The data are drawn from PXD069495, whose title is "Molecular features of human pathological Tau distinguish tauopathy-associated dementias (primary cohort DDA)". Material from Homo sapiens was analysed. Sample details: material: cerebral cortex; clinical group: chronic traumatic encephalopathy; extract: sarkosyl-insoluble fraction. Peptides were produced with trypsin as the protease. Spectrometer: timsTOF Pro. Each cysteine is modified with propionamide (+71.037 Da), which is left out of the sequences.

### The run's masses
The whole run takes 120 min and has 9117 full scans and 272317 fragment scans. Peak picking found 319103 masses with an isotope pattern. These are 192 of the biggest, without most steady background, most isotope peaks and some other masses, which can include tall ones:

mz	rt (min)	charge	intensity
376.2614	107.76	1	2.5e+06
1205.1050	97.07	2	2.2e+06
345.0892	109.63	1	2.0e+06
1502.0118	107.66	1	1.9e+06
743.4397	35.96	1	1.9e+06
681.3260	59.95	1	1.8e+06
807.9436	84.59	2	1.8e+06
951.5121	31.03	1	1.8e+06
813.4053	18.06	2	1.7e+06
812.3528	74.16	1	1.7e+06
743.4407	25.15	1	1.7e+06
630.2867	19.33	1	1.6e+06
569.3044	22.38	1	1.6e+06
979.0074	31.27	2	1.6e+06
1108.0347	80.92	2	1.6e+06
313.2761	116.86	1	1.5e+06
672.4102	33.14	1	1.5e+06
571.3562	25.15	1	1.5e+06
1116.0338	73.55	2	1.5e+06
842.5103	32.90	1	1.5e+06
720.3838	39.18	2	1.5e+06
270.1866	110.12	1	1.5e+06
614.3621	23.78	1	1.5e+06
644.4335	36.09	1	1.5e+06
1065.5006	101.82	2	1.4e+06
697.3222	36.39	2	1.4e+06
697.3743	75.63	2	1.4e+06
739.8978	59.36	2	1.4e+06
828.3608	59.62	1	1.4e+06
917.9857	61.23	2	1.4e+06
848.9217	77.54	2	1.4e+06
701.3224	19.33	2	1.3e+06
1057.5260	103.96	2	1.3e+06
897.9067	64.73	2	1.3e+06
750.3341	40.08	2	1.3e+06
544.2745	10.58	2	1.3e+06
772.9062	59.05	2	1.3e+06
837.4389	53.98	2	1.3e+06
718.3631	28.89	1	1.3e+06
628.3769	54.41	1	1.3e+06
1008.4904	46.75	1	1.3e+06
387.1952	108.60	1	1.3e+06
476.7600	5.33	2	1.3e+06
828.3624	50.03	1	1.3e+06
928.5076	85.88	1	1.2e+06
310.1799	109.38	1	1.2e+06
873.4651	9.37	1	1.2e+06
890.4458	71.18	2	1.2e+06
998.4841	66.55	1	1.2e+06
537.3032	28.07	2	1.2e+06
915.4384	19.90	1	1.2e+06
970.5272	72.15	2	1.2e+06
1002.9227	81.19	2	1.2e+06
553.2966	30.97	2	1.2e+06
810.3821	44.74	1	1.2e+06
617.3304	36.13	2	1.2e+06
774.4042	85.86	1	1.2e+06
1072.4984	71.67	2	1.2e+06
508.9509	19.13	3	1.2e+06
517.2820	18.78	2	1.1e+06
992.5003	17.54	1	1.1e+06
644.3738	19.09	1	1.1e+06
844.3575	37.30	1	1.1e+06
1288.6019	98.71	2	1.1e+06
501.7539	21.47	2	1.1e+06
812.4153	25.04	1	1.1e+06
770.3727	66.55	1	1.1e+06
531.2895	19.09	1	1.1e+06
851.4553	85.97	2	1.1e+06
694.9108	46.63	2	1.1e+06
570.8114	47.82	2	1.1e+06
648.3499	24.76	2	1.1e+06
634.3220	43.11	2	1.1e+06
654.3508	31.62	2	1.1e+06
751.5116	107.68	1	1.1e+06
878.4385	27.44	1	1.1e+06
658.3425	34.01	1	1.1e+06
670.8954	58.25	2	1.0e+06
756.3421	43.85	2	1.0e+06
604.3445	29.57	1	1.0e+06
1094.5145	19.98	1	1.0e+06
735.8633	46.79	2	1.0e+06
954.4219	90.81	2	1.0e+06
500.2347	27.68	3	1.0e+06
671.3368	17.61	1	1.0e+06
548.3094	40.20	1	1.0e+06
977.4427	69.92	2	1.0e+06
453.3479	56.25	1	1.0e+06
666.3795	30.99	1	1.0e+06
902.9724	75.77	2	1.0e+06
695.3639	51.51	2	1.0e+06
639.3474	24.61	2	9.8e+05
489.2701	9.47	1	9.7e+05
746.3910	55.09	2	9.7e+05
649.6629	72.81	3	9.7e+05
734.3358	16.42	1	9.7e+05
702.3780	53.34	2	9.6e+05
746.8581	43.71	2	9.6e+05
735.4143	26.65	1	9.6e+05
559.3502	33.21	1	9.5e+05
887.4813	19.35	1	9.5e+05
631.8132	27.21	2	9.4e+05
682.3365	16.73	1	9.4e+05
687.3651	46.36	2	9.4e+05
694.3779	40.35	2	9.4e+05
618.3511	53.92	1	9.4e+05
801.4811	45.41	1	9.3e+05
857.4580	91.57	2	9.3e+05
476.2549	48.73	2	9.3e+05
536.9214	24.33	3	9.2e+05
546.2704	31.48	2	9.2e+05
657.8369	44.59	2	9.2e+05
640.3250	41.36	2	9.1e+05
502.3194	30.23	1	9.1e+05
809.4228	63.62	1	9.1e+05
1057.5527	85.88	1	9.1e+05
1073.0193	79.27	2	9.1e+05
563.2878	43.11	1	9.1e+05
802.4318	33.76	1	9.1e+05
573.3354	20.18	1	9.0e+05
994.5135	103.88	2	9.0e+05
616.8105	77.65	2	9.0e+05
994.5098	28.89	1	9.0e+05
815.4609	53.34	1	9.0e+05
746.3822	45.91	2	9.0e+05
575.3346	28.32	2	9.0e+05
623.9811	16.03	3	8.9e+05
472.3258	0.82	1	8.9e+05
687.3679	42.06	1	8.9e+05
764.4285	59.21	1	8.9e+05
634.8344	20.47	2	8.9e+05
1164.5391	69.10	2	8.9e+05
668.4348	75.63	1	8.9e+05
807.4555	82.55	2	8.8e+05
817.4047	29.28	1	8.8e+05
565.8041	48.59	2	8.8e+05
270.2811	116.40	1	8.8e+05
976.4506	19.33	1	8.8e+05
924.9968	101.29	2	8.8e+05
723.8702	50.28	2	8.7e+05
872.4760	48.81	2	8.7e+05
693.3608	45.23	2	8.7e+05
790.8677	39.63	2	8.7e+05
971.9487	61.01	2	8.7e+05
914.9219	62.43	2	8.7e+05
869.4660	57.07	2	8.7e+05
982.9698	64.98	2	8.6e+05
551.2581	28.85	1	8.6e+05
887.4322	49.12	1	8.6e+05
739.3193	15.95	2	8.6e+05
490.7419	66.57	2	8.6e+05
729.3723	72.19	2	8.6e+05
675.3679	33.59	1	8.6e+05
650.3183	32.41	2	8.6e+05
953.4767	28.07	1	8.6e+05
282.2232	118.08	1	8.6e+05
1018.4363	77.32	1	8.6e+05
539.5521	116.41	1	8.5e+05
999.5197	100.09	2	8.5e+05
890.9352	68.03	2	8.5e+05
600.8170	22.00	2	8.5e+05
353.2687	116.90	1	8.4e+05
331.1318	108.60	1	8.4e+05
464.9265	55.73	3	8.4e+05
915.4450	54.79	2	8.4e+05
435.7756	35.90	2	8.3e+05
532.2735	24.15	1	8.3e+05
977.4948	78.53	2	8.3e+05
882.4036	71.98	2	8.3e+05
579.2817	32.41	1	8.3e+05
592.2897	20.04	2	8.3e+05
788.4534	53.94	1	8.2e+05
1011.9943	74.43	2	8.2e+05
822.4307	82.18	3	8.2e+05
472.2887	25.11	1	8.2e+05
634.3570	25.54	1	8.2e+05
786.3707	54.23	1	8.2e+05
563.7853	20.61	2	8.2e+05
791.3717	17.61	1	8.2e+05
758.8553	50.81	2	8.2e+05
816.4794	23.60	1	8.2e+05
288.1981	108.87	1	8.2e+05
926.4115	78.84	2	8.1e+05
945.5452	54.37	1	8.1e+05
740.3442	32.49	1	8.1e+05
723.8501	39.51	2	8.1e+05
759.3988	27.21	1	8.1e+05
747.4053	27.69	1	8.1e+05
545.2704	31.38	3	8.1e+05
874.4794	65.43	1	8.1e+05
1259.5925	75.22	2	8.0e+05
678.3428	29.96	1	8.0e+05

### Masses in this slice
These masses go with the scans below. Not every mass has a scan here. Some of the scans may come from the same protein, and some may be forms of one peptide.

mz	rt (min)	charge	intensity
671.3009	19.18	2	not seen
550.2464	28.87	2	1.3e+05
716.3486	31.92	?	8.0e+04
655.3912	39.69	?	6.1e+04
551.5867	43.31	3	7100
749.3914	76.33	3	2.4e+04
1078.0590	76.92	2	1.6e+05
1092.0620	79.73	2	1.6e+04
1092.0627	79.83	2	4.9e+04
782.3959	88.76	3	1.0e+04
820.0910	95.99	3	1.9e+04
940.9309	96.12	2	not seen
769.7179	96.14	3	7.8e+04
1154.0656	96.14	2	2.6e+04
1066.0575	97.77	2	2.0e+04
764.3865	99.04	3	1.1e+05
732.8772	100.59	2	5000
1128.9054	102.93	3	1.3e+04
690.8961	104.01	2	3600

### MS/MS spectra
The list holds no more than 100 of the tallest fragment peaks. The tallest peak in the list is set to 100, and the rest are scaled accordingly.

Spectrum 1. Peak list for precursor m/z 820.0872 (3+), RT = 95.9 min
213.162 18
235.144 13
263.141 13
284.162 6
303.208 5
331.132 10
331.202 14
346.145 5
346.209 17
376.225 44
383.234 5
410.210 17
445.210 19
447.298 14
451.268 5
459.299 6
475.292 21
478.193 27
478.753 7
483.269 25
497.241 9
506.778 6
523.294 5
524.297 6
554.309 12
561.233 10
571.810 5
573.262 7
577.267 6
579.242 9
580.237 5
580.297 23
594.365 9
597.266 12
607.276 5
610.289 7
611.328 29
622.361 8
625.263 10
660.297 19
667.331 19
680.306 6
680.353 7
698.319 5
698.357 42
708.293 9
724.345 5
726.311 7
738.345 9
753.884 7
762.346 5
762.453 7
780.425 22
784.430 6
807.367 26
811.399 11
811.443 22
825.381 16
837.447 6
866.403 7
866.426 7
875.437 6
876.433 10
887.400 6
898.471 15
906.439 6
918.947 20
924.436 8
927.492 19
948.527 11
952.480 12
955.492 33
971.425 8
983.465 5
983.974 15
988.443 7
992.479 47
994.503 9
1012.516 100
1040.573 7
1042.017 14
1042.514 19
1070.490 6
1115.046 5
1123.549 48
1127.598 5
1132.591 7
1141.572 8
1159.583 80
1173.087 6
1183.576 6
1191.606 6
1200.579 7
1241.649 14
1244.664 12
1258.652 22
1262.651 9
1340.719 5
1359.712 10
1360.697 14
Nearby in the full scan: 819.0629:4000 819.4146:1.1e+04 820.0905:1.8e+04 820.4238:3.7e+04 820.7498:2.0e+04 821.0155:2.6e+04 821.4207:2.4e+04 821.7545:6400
Peak annotations: 213.162 = b2; 235.144 = int(VY-CO); 263.141 = int(VY); 346.209 = y3; 376.225 = b3; 410.210 = int(YVF); 447.298 = a4; 475.292 = b4; 478.193 = int(FSQD); 483.269 = y4; 497.241 = int(YVFS); 554.309 = y5; 580.297 = y12++; 594.365 = a5; 611.328 = y6; 622.361 = b5; 680.353 = y14++; 698.357 = y7; 753.884 = y15++; 811.399 = y16++; 811.443 = y8; 837.447 = b7; 866.426 = y17-H2O++; 875.437 = y17++; 898.471 = y9; 918.947 = y18++; 952.480 = b8; 955.492 = y10; 983.465 = y19-H2O++; 983.974 = y19-NH3++; 992.479 = y19++; 994.503 = y11-H2O; 1012.516 = y11; 1042.017 = y20++; 1042.514 = y20++ 13C; 1115.046 = y21-NH3++; 1123.549 = y21++; 1141.572 = y12-H2O; 1159.583 = y12; 1173.087 = y22++; 1183.576 = b10-NH3; 1200.579 = b10; 1241.649 = y13-NH3; 1258.652 = y13; 1359.712 = y14
Match: LVYVFSQDFTVFGGSLSGAHAQK - 0.99
Protein: Propionyl-CoA carboxylase beta chain, mitochondrial (PCCB, P05166)

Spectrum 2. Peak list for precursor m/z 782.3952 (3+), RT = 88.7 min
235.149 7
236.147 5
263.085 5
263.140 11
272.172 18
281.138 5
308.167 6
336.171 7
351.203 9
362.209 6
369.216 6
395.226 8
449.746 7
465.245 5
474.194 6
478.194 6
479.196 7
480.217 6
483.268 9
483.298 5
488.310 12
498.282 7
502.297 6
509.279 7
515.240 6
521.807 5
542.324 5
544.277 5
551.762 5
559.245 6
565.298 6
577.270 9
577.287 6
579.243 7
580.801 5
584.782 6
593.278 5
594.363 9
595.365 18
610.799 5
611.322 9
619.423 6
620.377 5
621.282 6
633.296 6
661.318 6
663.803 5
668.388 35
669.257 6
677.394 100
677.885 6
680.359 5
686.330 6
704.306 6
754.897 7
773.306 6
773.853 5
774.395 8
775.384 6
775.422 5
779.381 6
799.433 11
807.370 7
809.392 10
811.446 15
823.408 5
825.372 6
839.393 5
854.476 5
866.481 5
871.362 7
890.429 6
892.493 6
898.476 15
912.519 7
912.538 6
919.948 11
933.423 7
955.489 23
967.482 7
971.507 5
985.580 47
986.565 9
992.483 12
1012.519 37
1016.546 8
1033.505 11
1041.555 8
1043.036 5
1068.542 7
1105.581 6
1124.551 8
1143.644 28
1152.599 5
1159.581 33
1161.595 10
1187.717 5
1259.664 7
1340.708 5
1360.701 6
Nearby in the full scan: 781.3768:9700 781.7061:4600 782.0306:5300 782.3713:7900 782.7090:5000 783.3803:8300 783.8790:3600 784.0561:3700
Relative to scan 1, this peptide measures about 113.08 Da lighter. Recurring here: that scan's y6, y8, y9, y10, y11, y12, y14++ and y19++. Moved by the same mass: scan 1's b4 to 362.209 (b3 here), b5 to 509.279 (b4 here), b8 to 839.393 (b7 here).
Peak annotations: 263.140 = b2; 362.209 = b3; 449.746 = y9++; 478.194 = int(FSQD); 483.268 = y4; 509.279 = b4; 611.322 = y6; 680.359 = y14++; 811.446 = y8; 839.393 = b7; 898.476 = y9; 955.489 = y10; 992.483 = y19++; 1012.519 = y11; 1033.505 = y20-NH3++; 1159.581 = y12
Match: VYVFSQDFTVFGGSLSGAHAQK - 0.99
Protein: Propionyl-CoA carboxylase beta chain, mitochondrial (PCCB, P05166)

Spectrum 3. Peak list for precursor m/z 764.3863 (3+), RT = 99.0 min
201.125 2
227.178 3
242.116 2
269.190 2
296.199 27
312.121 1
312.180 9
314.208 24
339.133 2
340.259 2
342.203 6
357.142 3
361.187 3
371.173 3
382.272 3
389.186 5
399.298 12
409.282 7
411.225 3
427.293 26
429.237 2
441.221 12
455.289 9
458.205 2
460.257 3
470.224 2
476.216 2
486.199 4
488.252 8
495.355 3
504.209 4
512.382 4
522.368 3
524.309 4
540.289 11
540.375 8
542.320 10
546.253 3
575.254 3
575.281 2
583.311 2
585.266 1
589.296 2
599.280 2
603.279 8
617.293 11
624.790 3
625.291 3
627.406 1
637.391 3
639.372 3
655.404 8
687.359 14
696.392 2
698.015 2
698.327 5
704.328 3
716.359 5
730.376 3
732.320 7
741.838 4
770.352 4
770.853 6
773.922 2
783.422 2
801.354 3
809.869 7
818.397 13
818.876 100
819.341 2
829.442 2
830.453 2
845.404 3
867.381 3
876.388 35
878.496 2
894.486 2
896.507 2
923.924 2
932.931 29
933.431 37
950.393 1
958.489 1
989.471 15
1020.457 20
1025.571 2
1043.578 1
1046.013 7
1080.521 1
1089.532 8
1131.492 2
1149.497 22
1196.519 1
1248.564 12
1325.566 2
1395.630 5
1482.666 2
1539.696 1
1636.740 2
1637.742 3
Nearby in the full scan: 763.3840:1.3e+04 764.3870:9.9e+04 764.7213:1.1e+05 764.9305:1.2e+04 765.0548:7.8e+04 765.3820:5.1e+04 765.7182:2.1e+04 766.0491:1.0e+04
Peak annotations: 201.125 = b2; 227.178 = int(LL); 242.116 = int(PGS); 296.199 = b3-H2O; 312.180 = y2; 314.208 = b3; 340.259 = int(LLL); 342.203 = int(LLD); 357.142 = int(DPGS); 389.186 = int(PGSF); 399.298 = a4; 409.282 = b4-H2O; 427.293 = b4; 441.221 = y3; 455.289 = int(LLLD); 458.205 = y7-H2O++; 488.252 = int(PGSFV); 512.382 = a5; 522.368 = b5-H2O; 540.289 = y4; 540.375 = b5; 575.254 = y9++; 617.293 = int(PGSFVE); 624.790 = y10++; 625.291 = y10++ 13C; 627.406 = a6; 637.391 = b6-H2O; 655.404 = b6; 687.359 = y5; 698.327 = y11++; 741.838 = y12++; 770.352 = y13++; 770.853 = y13++ 13C; 809.869 = y14-H2O++; 818.397 = y6; 818.876 = y14++; 867.381 = y15-H2O++; 876.388 = y15++; 878.496 = b9-H2O; 896.507 = b9; 923.924 = y16-H2O++; 932.931 = y16++; 933.431 = y7; 989.471 = y17++; 1020.457 = y8; 1025.571 = b10-H2O; 1043.578 = b10; 1046.013 = y18++; 1080.521 = y19-H2O++; 1089.532 = y19++; 1131.492 = y9-H2O; 1149.497 = y9; 1248.564 = y10; 1395.630 = y11; 1482.666 = y12; 1539.696 = y13; 1636.740 = y14; 1637.742 = y14 13C
Match: ISLLLDPGSFVESDMFVEHR - 0.99
Protein: Propionyl-CoA carboxylase beta chain, mitochondrial (PCCB, P05166)

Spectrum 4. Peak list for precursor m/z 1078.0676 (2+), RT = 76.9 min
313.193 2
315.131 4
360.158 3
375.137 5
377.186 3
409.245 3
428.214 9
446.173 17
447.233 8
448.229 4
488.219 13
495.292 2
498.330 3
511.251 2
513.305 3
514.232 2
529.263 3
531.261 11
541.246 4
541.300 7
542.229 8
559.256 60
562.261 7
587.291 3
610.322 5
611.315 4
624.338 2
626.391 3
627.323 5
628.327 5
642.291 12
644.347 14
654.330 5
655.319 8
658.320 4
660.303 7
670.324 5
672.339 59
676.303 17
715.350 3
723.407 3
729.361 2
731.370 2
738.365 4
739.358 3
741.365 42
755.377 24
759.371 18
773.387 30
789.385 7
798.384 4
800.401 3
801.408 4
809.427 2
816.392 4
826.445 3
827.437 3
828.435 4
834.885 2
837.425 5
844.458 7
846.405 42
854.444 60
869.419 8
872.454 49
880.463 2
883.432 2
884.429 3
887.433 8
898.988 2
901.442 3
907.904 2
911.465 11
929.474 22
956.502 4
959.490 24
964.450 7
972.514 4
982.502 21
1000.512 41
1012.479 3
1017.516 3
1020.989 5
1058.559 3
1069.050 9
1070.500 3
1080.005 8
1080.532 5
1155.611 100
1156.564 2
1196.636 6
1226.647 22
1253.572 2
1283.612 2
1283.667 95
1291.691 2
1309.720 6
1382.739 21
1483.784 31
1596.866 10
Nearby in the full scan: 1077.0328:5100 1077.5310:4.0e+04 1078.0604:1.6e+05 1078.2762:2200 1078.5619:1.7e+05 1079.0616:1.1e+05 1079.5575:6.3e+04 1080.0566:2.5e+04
Peak annotations: 315.131 = int(DQA); 360.158 = b3; 428.214 = int(DQAI); 446.173 = int(MDQA); 447.233 = y5; 488.219 = b4; 531.261 = a5; 541.246 = b5-H2O; 542.229 = b5-NH3; 559.256 = b5; 562.261 = y6; 644.347 = a6; 654.330 = b6-H2O; 655.319 = b6-NH3; 672.339 = b6; 676.303 = y7; 755.377 = b7-H2O; 773.387 = b7; 789.385 = y8; 844.458 = a8; 846.405 = y9; 854.444 = b8-H2O; 872.454 = b8; 911.465 = b9-H2O; 929.474 = b9; 959.490 = y10; 972.514 = a10; 982.502 = b10-H2O; 1000.512 = b10; 1058.559 = y11; 1069.050 = p-H2O++; 1080.532 = b11-NH3; 1155.611 = y12; 1196.636 = b12; 1226.647 = y13; 1283.667 = y14; 1309.720 = b13; 1382.739 = y15; 1483.784 = y16; 1596.866 = y17
Match: IMDQAITVGAPVIGLNDSGGAR - 0.99
Protein: Propionyl-CoA carboxylase beta chain, mitochondrial (PCCB, P05166)

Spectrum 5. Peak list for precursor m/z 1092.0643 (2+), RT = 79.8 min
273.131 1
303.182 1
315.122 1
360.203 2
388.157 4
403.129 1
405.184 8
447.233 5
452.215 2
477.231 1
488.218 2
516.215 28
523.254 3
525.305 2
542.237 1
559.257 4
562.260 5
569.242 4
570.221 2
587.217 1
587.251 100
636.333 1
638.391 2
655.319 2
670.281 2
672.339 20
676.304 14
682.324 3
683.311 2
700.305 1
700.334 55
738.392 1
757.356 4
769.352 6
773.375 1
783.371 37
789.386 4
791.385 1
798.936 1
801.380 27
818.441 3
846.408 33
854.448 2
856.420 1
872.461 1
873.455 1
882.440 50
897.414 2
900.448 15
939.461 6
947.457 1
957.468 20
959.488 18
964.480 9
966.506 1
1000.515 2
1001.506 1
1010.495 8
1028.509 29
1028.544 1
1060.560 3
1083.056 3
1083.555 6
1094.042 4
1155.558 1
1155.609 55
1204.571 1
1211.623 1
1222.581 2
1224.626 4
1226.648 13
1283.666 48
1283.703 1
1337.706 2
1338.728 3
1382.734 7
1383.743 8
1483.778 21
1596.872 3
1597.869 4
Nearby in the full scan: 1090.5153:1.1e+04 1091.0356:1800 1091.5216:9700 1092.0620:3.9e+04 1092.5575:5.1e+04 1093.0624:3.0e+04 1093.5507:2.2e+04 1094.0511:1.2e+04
Relative to scan 4, the neutral mass is about 27.99 Da heavier. Recurring here: scan 4's y9, y10, y12, y13, y14, y15, y16 and y17. Moved by the same mass: that scan's b3 to 388.157, b4 to 516.215, b5 to 587.251, b6 to 700.334, b7 to 801.380.
Peak annotations: 273.131 = b2; 303.182 = y3; 360.203 = y4; 388.157 = b3; 447.233 = y5; 488.218 = a4; 516.215 = b4; 559.257 = a5; 562.260 = y6; 569.242 = b5-H2O; 570.221 = b5-NH3; 587.251 = b5; 672.339 = a6; 676.304 = y7; 682.324 = b6-H2O; 683.311 = b6-NH3; 700.334 = b6; 783.371 = b7-H2O; 789.386 = y8; 798.936 = y17++; 801.380 = b7; 846.408 = y9; 872.461 = a8; 882.440 = b8-H2O; 900.448 = b8; 939.461 = b9-H2O; 957.468 = b9; 959.488 = y10; 1000.515 = a10; 1010.495 = b10-H2O; 1028.509 = b10; 1083.056 = p-H2O++; 1083.555 = p-NH3++; 1155.609 = y12; 1224.626 = b12; 1226.648 = y13; 1283.666 = y14; 1337.706 = b13; 1382.734 = y15; 1383.743 = y15 13C; 1483.778 = y16; 1596.872 = y17; 1597.869 = y17 13C
Match: [+27.9949]-IMDQAITVGAPVIGLNDSGGAR - 0.85
Protein: Propionyl-CoA carboxylase beta chain, mitochondrial (PCCB, P05166)

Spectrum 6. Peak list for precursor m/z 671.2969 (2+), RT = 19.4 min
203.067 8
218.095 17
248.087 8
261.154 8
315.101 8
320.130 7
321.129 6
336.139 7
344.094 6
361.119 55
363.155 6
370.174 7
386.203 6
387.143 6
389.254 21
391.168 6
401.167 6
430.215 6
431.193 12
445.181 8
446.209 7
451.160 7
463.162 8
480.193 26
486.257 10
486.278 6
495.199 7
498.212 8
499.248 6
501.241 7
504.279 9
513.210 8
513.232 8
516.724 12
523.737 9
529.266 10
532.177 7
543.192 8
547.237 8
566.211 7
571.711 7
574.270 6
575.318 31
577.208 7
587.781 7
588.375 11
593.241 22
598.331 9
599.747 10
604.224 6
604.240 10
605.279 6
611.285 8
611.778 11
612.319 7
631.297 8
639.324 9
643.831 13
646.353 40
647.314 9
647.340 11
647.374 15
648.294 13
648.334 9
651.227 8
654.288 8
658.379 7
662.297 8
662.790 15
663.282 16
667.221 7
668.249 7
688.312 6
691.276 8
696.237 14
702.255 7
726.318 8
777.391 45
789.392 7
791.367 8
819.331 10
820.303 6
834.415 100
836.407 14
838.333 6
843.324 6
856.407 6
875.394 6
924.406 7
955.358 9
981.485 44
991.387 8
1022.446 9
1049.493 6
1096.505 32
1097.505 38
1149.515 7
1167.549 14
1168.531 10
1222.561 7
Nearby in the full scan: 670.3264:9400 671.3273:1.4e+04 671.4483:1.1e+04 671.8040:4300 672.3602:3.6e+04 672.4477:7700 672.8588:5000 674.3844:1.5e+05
Peak annotations: 218.095 = a2; 261.154 = y2; 336.139 = int(FGM); 361.119 = b3; 386.203 = int(AADK); 389.254 = y3; 504.279 = y4; 575.318 = y5; 646.353 = y6; 662.297 = p-H2O++; 662.790 = p-NH3++; 777.391 = y7; 820.303 = b8-H2O; 834.415 = y8; 838.333 = b8; 981.485 = y9; 1096.505 = y10; 1097.505 = y10 13C; 1167.549 = y11
Match: CADFGMAADKNK - 0.99
Protein: Propionyl-CoA carboxylase beta chain, mitochondrial (PCCB, P05166)

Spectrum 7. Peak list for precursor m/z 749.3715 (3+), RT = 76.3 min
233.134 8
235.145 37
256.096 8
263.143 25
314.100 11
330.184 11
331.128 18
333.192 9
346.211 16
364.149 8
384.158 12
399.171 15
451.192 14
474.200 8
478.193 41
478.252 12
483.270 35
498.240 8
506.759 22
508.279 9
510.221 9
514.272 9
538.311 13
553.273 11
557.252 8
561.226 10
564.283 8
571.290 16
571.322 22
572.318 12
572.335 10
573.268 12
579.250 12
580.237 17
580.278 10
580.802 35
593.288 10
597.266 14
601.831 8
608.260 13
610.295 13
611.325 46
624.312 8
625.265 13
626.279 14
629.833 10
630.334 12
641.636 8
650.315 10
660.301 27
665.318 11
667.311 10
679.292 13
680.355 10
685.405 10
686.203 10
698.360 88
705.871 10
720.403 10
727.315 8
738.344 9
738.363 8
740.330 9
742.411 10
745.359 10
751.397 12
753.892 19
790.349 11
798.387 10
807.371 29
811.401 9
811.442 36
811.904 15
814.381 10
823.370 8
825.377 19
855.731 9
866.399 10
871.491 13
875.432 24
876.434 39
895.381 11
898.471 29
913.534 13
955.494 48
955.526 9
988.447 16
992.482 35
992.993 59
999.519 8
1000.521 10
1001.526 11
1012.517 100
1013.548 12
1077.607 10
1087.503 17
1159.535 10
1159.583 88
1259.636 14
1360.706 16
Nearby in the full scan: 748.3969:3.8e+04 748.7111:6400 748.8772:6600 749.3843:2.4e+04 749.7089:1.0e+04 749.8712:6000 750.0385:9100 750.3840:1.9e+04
Compared with scan 2, this peptide measures about 99.07 Da lighter. Recurring here: that scan's y6, y8, y9, y10, y11, y12, y14++ and y19++. Shifted by that mass: that scan's b3 to 263.143 (b2 here), b7 to 740.330 (b6 here).
Peak annotations: 235.145 = a2; 263.143 = b2; 346.211 = y3; 364.149 = int(DFT); 478.193 = int(FSQD); 478.252 = y10++; 483.270 = y4; 498.240 = y11-NH3++; 506.759 = y11++; 571.290 = y12-H2O++; 608.260 = b5-NH3; 611.325 = y6; 629.833 = y13++; 630.334 = y13++ 13C; 680.355 = y14++; 698.360 = y7; 740.330 = b6; 753.892 = y15++; 811.401 = y16++; 811.442 = y8; 811.904 = y16++ 13C; 875.432 = y17++; 898.471 = y9; 955.494 = y10; 988.447 = b8; 992.482 = y19++; 1012.517 = y11; 1087.503 = b9; 1159.583 = y12
Match: YVFSQDFTVFGGSLSGAHAQK - 0.99
Protein: Propionyl-CoA carboxylase beta chain, mitochondrial (PCCB, P05166)

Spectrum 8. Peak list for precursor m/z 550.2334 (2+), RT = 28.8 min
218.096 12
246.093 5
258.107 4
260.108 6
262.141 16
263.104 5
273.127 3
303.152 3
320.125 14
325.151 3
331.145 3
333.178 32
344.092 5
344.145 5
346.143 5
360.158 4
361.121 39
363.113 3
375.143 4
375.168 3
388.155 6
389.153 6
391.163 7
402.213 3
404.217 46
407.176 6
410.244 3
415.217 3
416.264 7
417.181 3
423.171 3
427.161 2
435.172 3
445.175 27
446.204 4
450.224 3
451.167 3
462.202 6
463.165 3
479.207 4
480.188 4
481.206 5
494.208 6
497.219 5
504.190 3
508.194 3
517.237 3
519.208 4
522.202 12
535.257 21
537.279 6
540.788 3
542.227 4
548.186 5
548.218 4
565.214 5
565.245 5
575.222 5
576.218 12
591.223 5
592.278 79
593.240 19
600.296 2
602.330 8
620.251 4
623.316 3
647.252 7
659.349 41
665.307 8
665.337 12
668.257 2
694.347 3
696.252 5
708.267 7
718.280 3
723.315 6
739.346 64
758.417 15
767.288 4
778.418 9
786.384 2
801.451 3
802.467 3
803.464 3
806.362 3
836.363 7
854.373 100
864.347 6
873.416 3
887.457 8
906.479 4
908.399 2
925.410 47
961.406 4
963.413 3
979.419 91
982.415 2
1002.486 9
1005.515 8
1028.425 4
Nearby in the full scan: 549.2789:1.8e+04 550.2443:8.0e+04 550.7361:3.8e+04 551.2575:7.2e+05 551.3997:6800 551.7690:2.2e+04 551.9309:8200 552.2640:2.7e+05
Against scan 6, the neutral mass is about 242.13 Da lighter. Shared peaks include that scan's b3. Moved by the same mass: scan 6's y6 to 404.217 (y4 here), y7 to 535.257 (y5 here), y8 to 592.278 (y6 here), y9 to 739.346 (y7 here), y10 to 854.373 (y8 here).
Peak annotations: 218.096 = a2; 246.093 = b2; 260.108 = int(GMA); 262.141 = y2; 263.104 = int(DF); 320.125 = int(DFG); 331.145 = int(GMAA); 333.178 = y3; 361.121 = b3; 389.153 = int(MAAD); 391.163 = int(ADFG); 404.217 = y4; 407.176 = int(FGMA); 451.167 = int(DFGM); 508.194 = b4; 535.257 = y5; 565.214 = b5; 592.278 = y6; 668.257 = a6; 696.252 = b6; 739.346 = y7; 767.288 = b7; 836.363 = y8-H2O; 854.373 = y8; 908.399 = y9-NH3; 925.410 = y9
Match: CADFGMAADK - 0.99
Protein: Propionyl-CoA carboxylase beta chain, mitochondrial (PCCB, P05166)

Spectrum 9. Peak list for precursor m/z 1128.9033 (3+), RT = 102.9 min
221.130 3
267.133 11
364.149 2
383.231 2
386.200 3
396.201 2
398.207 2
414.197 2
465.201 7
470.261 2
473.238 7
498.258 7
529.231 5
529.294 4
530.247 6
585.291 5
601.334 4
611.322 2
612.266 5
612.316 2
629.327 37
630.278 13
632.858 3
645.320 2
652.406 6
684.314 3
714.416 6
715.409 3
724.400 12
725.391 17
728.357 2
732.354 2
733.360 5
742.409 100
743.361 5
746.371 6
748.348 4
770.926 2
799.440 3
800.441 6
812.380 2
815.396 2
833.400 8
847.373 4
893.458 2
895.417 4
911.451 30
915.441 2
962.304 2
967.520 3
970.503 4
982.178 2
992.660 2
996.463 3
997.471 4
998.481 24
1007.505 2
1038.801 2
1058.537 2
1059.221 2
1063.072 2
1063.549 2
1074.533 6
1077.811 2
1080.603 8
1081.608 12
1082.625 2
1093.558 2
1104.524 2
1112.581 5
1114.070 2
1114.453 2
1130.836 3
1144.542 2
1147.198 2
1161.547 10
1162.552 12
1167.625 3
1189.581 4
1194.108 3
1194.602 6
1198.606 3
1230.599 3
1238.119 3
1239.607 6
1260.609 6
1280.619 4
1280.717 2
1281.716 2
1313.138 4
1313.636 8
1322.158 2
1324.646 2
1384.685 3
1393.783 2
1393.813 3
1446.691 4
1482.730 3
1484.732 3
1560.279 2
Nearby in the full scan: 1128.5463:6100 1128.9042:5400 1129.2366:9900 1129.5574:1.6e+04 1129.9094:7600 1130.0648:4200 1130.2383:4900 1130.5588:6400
Peak annotations: 267.133 = y2; 364.149 = int(TDF); 383.231 = int(PALT); 386.200 = b4; 414.197 = y3; 465.201 = int(TDFT); 473.238 = b5; 498.258 = int(PALTD); 529.231 = y4; 530.247 = b6; 601.334 = a7; 611.322 = b7-H2O; 612.266 = y5-H2O; 629.327 = b7; 630.278 = y5; 645.320 = int(PALTDF); 652.406 = int(PQISLI); 714.416 = a8; 724.400 = b8-H2O; 725.391 = b8-NH3; 742.409 = b8; 743.361 = y6; 911.451 = y8; 967.520 = b10; 998.481 = y9; 1080.603 = b11; 1161.547 = y10; 1162.552 = y10 13C; 1167.625 = b12; 1260.609 = y11; 1280.717 = b13; 1281.716 = b13 13C; 1313.636 = y12-H2O; 1393.813 = b14
Match: NVTASGVIPQISLIM[+15.9949]GPCAGGAVYSPALTDFTF - 0.98
Protein: Propionyl-CoA carboxylase beta chain, mitochondrial (PCCB, P05166)

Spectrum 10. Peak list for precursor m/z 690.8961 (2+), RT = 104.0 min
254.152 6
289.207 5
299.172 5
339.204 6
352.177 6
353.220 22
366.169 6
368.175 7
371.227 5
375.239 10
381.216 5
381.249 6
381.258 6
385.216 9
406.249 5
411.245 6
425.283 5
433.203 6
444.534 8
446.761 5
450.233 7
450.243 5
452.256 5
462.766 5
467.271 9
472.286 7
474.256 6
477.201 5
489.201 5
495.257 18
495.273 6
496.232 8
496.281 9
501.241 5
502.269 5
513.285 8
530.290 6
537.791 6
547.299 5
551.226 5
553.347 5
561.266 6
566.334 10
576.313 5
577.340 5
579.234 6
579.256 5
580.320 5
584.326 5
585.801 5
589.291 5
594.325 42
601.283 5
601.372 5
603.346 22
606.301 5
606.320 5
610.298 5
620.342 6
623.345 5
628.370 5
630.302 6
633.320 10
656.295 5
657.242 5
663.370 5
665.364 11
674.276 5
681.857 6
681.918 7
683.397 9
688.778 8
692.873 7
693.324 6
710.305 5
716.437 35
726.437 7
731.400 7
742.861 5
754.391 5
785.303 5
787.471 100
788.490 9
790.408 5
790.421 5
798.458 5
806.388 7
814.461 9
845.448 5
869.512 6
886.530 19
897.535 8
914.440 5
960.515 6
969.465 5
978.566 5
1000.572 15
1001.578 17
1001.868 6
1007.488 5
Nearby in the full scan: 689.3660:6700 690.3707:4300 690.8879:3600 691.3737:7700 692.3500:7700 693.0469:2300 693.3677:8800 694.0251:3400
Peak annotations: 254.152 = a3; 353.220 = a4; 375.239 = y3; 381.216 = b4; 495.257 = b5; 566.334 = a6; 576.313 = b6-H2O; 594.325 = b6; 603.346 = y5; 665.364 = b7; 716.437 = y6; 787.471 = y7; 869.512 = y8-NH3; 886.530 = y8; 1000.572 = y9; 1001.578 = y9 13C
Match: [-17.0265]-QGLVNVALDILSR - 0.99
Protein: Transformation/transcription domain-associated protein (TRRAP, Q9Y4A5)

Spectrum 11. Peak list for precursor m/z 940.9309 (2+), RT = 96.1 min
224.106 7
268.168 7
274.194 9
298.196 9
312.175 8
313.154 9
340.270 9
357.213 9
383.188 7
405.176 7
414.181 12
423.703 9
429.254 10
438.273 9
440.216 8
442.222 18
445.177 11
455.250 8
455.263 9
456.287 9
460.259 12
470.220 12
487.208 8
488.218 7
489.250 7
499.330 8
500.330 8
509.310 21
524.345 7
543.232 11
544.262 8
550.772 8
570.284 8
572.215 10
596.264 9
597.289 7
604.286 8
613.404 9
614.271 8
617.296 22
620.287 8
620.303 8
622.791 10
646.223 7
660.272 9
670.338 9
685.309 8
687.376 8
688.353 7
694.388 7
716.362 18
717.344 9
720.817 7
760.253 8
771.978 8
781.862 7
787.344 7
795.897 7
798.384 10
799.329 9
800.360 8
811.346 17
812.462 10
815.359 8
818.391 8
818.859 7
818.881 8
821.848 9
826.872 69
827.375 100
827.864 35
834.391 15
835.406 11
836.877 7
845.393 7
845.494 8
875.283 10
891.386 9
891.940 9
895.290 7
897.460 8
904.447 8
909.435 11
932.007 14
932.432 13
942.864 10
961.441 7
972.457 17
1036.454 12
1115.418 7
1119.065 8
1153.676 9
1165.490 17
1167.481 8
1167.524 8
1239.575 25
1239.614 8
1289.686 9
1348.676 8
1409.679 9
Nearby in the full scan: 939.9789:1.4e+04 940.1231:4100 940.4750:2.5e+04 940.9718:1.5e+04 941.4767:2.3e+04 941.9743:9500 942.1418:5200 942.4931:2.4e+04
Peak annotations: 312.175 = y2; 383.188 = b4; 470.220 = b5; 617.296 = b6; 670.338 = y5-NH3; 716.362 = b7; 826.872 = y14++; 827.375 = y14++ 13C; 834.391 = y6; 845.393 = b8; 932.432 = b9; 1036.454 = y8; 1165.490 = y9
Match: LDPGSFVESDM[+15.9949]FVEHR - 0.99
Protein: Propionyl-CoA carboxylase beta chain, mitochondrial (PCCB, P05166)

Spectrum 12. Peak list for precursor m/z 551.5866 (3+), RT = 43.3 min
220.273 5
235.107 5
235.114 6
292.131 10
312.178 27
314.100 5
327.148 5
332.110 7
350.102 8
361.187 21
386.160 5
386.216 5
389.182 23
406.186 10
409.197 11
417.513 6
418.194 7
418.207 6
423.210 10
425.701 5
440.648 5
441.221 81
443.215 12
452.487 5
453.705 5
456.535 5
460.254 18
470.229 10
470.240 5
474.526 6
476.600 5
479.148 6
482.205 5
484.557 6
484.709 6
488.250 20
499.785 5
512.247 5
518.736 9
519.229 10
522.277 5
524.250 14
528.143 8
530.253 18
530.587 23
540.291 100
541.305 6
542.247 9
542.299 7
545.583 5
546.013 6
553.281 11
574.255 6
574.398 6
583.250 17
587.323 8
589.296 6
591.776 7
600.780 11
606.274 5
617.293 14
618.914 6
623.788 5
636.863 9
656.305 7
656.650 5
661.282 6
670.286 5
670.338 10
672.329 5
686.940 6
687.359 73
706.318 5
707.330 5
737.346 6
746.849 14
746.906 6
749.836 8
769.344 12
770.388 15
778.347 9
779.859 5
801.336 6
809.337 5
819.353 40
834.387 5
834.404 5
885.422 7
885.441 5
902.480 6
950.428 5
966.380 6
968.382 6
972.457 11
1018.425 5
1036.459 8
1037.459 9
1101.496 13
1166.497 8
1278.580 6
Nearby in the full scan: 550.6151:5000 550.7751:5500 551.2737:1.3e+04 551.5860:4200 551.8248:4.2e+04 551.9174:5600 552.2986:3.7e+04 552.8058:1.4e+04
Compared with scan 11, the neutral mass is about 228.11 Da lighter. Shared peaks include that scan's y2, y6 and y8. Shifted by that mass: that scan's b6 to 389.182 (b4 here), b7 to 488.250 (b5 here), b8 to 617.293 (b6 here).
Peak annotations: 235.107 = int(SF); 292.131 = int(GSF); 312.178 = y2; 314.100 = int(ESD-H2O); 332.110 = int(ESD); 350.102 = int(SDM[+15.9949]); 361.187 = a4; 389.182 = b4; 423.210 = y3-H2O; 441.221 = y3; 460.254 = a5; 470.240 = b5-H2O; 479.148 = int(ESDM[+15.9949]); 488.250 = b5; 518.736 = y8++; 522.277 = y4-H2O; 530.253 = p-CH4SO+++; 530.587 = p-CH4SO+++ 13C; 540.291 = y4; 545.583 = p-H2O+++; 583.250 = y9++; 589.296 = a6; 617.293 = b6; 623.788 = y10-H2O++; 670.338 = y5-NH3; 687.359 = y5; 706.318 = y11++; 749.836 = y12++; 769.344 = y13-H2O++; 778.347 = y13++; 801.336 = b8-H2O; 819.353 = b8; 834.387 = y6; 885.422 = y7-CH4SO; 966.380 = b9; 972.457 = y8-CH4SO; 1036.459 = y8; 1037.459 = y8 13C; 1101.496 = y9-CH4SO
Match: PGSFVESDM[+15.9949]FVEHR - 0.99
Protein: Propionyl-CoA carboxylase beta chain, mitochondrial (PCCB, P05166)

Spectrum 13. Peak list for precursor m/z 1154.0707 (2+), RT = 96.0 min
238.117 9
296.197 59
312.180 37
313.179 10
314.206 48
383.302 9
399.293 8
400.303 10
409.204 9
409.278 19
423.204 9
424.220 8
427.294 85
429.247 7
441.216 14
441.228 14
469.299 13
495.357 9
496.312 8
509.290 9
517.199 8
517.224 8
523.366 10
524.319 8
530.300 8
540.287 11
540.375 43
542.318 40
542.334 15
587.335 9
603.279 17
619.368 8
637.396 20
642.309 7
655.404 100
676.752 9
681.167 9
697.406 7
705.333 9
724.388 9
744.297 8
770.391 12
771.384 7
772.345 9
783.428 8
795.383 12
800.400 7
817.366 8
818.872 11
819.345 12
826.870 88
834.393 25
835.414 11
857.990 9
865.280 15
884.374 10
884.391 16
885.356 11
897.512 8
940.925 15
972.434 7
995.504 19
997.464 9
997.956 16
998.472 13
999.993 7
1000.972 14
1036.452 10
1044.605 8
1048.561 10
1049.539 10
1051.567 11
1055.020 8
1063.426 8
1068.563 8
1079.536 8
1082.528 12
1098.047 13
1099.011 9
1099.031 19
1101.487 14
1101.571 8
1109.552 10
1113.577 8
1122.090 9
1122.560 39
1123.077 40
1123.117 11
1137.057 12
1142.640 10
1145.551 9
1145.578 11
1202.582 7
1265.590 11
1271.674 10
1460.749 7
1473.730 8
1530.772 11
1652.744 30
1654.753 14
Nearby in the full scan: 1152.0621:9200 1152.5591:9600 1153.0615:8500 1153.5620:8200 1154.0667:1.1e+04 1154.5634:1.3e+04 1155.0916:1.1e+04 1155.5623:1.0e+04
Compared with scan 3, this peptide measures about 15.99 Da heavier. Recurring here: scan 3's b3, b4, b5, b6, y2, y3 and y4. Moved by the same mass, divided by the ion's charge: scan 3's y6 to 834.393, y8 to 1036.452, y14 to 1652.744, y14++ to 826.870, y15++ to 884.391.
Peak annotations: 296.197 = b3-H2O; 312.180 = y2; 314.206 = b3; 399.293 = a4; 409.278 = b4-H2O; 423.204 = y3-H2O; 427.294 = b4; 441.216 = y3; 540.287 = y4; 540.375 = b5; 637.396 = b6-H2O; 655.404 = b6; 770.391 = y6-CH4SO; 817.366 = y6-NH3; 826.870 = y14++; 834.393 = y6; 884.391 = y15++; 940.925 = y16++; 997.464 = y17++; 1036.452 = y8; 1101.487 = y9-CH4SO; 1142.640 = b11; 1145.551 = p-NH3++; 1271.674 = b12; 1473.730 = b14; 1652.744 = y14
Match: ISLLLDPGSFVESDM[+15.9949]FVEHR - 0.99
Protein: Propionyl-CoA carboxylase beta chain, mitochondrial (PCCB, P05166)

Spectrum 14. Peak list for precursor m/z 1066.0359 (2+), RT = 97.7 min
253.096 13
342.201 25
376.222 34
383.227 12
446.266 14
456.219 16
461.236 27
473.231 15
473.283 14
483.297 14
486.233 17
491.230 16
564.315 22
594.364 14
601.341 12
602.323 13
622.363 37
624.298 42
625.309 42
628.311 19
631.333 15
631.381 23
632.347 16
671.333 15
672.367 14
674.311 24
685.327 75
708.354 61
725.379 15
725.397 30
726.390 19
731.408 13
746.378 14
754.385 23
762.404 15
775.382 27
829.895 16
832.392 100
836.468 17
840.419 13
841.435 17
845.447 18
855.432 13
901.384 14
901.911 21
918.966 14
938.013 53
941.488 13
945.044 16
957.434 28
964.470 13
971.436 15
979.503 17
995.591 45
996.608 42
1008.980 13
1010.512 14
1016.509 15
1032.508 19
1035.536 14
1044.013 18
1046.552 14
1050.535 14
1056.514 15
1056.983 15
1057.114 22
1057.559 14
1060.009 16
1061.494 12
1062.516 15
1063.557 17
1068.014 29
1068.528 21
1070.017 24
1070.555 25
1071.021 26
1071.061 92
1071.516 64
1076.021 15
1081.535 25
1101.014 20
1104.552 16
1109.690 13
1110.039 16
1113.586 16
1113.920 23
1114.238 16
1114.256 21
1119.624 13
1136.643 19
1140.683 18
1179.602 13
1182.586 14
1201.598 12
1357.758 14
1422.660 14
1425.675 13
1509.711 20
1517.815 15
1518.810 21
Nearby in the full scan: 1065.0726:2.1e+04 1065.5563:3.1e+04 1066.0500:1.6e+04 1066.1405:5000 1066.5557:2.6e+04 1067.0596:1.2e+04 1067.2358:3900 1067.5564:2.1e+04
Relative to scan 1, the neutral mass is about 327.18 Da lighter. Recurring here: scan 1's b3 and b5. Shifted by that mass: scan 1's y10 to 628.311 (y7 here), y11 to 685.327 (y8 here), y12 to 832.392 (y9 here), y14 to 1032.508 (y11 here).
Peak annotations: 376.222 = b3; 594.364 = a5; 622.363 = b5; 628.311 = y7; 685.327 = y8; 832.392 = y9; 1032.508 = y11; 1081.535 = b9-H2O; 1179.602 = y12; 1182.586 = b10-H2O; 1422.660 = y14; 1509.711 = y15
Match: LVYVFSQDFTVFGGSLSGAH - 0.70
Protein: Propionyl-CoA carboxylase beta chain, mitochondrial (PCCB, P05166), if the peptide is right

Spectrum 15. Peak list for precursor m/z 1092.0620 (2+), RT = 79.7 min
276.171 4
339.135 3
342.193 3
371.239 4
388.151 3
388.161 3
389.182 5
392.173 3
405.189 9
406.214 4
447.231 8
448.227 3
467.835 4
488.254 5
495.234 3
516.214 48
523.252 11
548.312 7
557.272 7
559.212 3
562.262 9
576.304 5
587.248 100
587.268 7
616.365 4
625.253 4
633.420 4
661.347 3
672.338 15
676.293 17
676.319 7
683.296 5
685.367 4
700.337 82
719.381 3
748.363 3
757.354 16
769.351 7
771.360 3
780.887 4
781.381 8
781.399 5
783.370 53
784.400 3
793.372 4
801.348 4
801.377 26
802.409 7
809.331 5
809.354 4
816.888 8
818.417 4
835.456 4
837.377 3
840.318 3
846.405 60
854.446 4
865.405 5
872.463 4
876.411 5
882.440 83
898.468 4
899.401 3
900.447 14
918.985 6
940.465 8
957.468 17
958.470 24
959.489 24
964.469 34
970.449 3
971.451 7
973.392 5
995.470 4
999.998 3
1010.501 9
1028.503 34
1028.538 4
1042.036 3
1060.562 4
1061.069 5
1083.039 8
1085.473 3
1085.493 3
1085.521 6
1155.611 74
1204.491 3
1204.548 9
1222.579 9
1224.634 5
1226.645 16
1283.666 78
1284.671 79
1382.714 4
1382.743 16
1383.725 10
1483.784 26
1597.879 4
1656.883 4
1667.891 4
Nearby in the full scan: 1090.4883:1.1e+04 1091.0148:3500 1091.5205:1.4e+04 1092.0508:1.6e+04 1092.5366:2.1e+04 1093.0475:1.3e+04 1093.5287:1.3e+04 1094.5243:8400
The same precursor as scan 5 and at about the same time. Shared peaks include that scan's y7, y9, y10, y12, y13, y14, y15 and y16.
Peak annotations: 388.151 = b3; 447.231 = y5; 516.214 = b4; 562.262 = y6; 587.248 = b5; 672.338 = a6; 676.293 = y7; 683.296 = b6-NH3; 700.337 = b6; 783.370 = b7-H2O; 801.377 = b7; 846.405 = y9; 882.440 = b8-H2O; 900.447 = b8; 957.468 = b9; 959.489 = y10; 1010.501 = b10-H2O; 1028.503 = b10; 1083.039 = p-H2O++; 1155.611 = y12; 1224.634 = b12; 1226.645 = y13; 1283.666 = y14; 1284.671 = y14 13C; 1382.743 = y15; 1483.784 = y16; 1667.891 = y18
Match: [+27.9949]-IMDQAITVGAPVIGLNDSGGAR - 0.90
Protein: Propionyl-CoA carboxylase beta chain, mitochondrial (PCCB, P05166)

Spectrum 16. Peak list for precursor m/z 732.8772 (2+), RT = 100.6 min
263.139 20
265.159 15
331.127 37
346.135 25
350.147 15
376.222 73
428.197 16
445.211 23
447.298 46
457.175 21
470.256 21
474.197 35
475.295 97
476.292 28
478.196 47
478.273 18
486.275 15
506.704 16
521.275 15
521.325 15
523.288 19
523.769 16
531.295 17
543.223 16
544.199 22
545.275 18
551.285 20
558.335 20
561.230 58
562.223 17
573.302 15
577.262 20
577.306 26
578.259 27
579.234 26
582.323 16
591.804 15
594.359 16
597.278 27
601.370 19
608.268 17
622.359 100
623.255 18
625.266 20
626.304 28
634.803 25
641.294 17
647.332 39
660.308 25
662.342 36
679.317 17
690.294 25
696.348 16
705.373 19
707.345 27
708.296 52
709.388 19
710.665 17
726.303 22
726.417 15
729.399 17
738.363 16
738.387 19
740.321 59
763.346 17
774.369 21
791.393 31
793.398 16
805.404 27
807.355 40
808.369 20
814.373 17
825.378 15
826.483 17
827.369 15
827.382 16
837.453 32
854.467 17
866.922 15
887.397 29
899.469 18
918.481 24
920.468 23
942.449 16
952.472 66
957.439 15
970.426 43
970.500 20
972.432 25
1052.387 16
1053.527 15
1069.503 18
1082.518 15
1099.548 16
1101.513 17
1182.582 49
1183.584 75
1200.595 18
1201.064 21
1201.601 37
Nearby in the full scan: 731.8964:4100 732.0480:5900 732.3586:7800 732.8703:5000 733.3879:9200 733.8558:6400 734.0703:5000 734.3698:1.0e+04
Compared with scan 1, this peptide measures about 993.50 Da lighter. Recurring here: scan 1's b3, b4, b5, b7, b8 and b10. Moved by the same mass: scan 1's y13 to 265.159 (y2 here).
Peak annotations: 265.159 = y2; 331.127 = int(SQD); 376.222 = b3; 447.298 = a4; 475.295 = b4; 478.196 = int(FSQD); 622.359 = b5; 709.388 = b6; 825.378 = y7-H2O; 837.453 = b7; 952.472 = b8; 972.432 = y8-H2O; 1082.518 = b9-NH3; 1099.548 = b9; 1182.582 = b10-H2O; 1183.584 = b10-NH3; 1200.595 = b10
Match: LVYVFSQDFTVF - 0.99
Protein: Propionyl-CoA carboxylase beta chain, mitochondrial (PCCB, P05166)

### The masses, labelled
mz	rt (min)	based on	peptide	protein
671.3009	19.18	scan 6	CADFGMAADKNK	PCCB
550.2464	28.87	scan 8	CADFGMAADK	PCCB
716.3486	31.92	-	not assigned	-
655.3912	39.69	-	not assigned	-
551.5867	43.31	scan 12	PGSFVESDM[+15.9949]FVEHR	PCCB
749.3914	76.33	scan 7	YVFSQDFTVFGGSLSGAHAQK	PCCB
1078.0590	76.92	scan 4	IMDQAITVGAPVIGLNDSGGAR	PCCB
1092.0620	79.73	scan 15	[+27.9949]-IMDQAITVGAPVIGLNDSGGAR	PCCB
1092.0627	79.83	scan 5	[+27.9949]-IMDQAITVGAPVIGLNDSGGAR	PCCB
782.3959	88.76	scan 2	VYVFSQDFTVFGGSLSGAHAQK	PCCB
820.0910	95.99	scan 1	LVYVFSQDFTVFGGSLSGAHAQK	PCCB
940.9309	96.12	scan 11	LDPGSFVESDM[+15.9949]FVEHR	PCCB
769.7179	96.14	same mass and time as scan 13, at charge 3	ISLLLDPGSFVESDM[+15.9949]FVEHR	PCCB
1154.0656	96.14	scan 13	ISLLLDPGSFVESDM[+15.9949]FVEHR	PCCB
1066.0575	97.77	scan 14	LVYVFSQDFTVFGGSLSGAH (uncertain)	PCCB, if the peptide is right
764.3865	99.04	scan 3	ISLLLDPGSFVESDMFVEHR	PCCB
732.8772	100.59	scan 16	LVYVFSQDFTVF	PCCB
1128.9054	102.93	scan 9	NVTASGVIPQISLIM[+15.9949]GPCAGGAVYSPALTDFTF	PCCB
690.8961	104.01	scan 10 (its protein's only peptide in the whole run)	[-17.0265]-QGLVNVALDILSR	TRRAP (rests on one peptide)

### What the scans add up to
- Scans 1, 2, 3, 4, 5, 6, 7, 8, 9, 11, 12, 13, 15 and 16: 11 peptides of Propionyl-CoA carboxylase beta chain, mitochondrial (PCCB, P05166). These scans cover residues 70-101, 118-140, 144-165 and 183-215 of its 539 residues. Scan 14 may belong here too.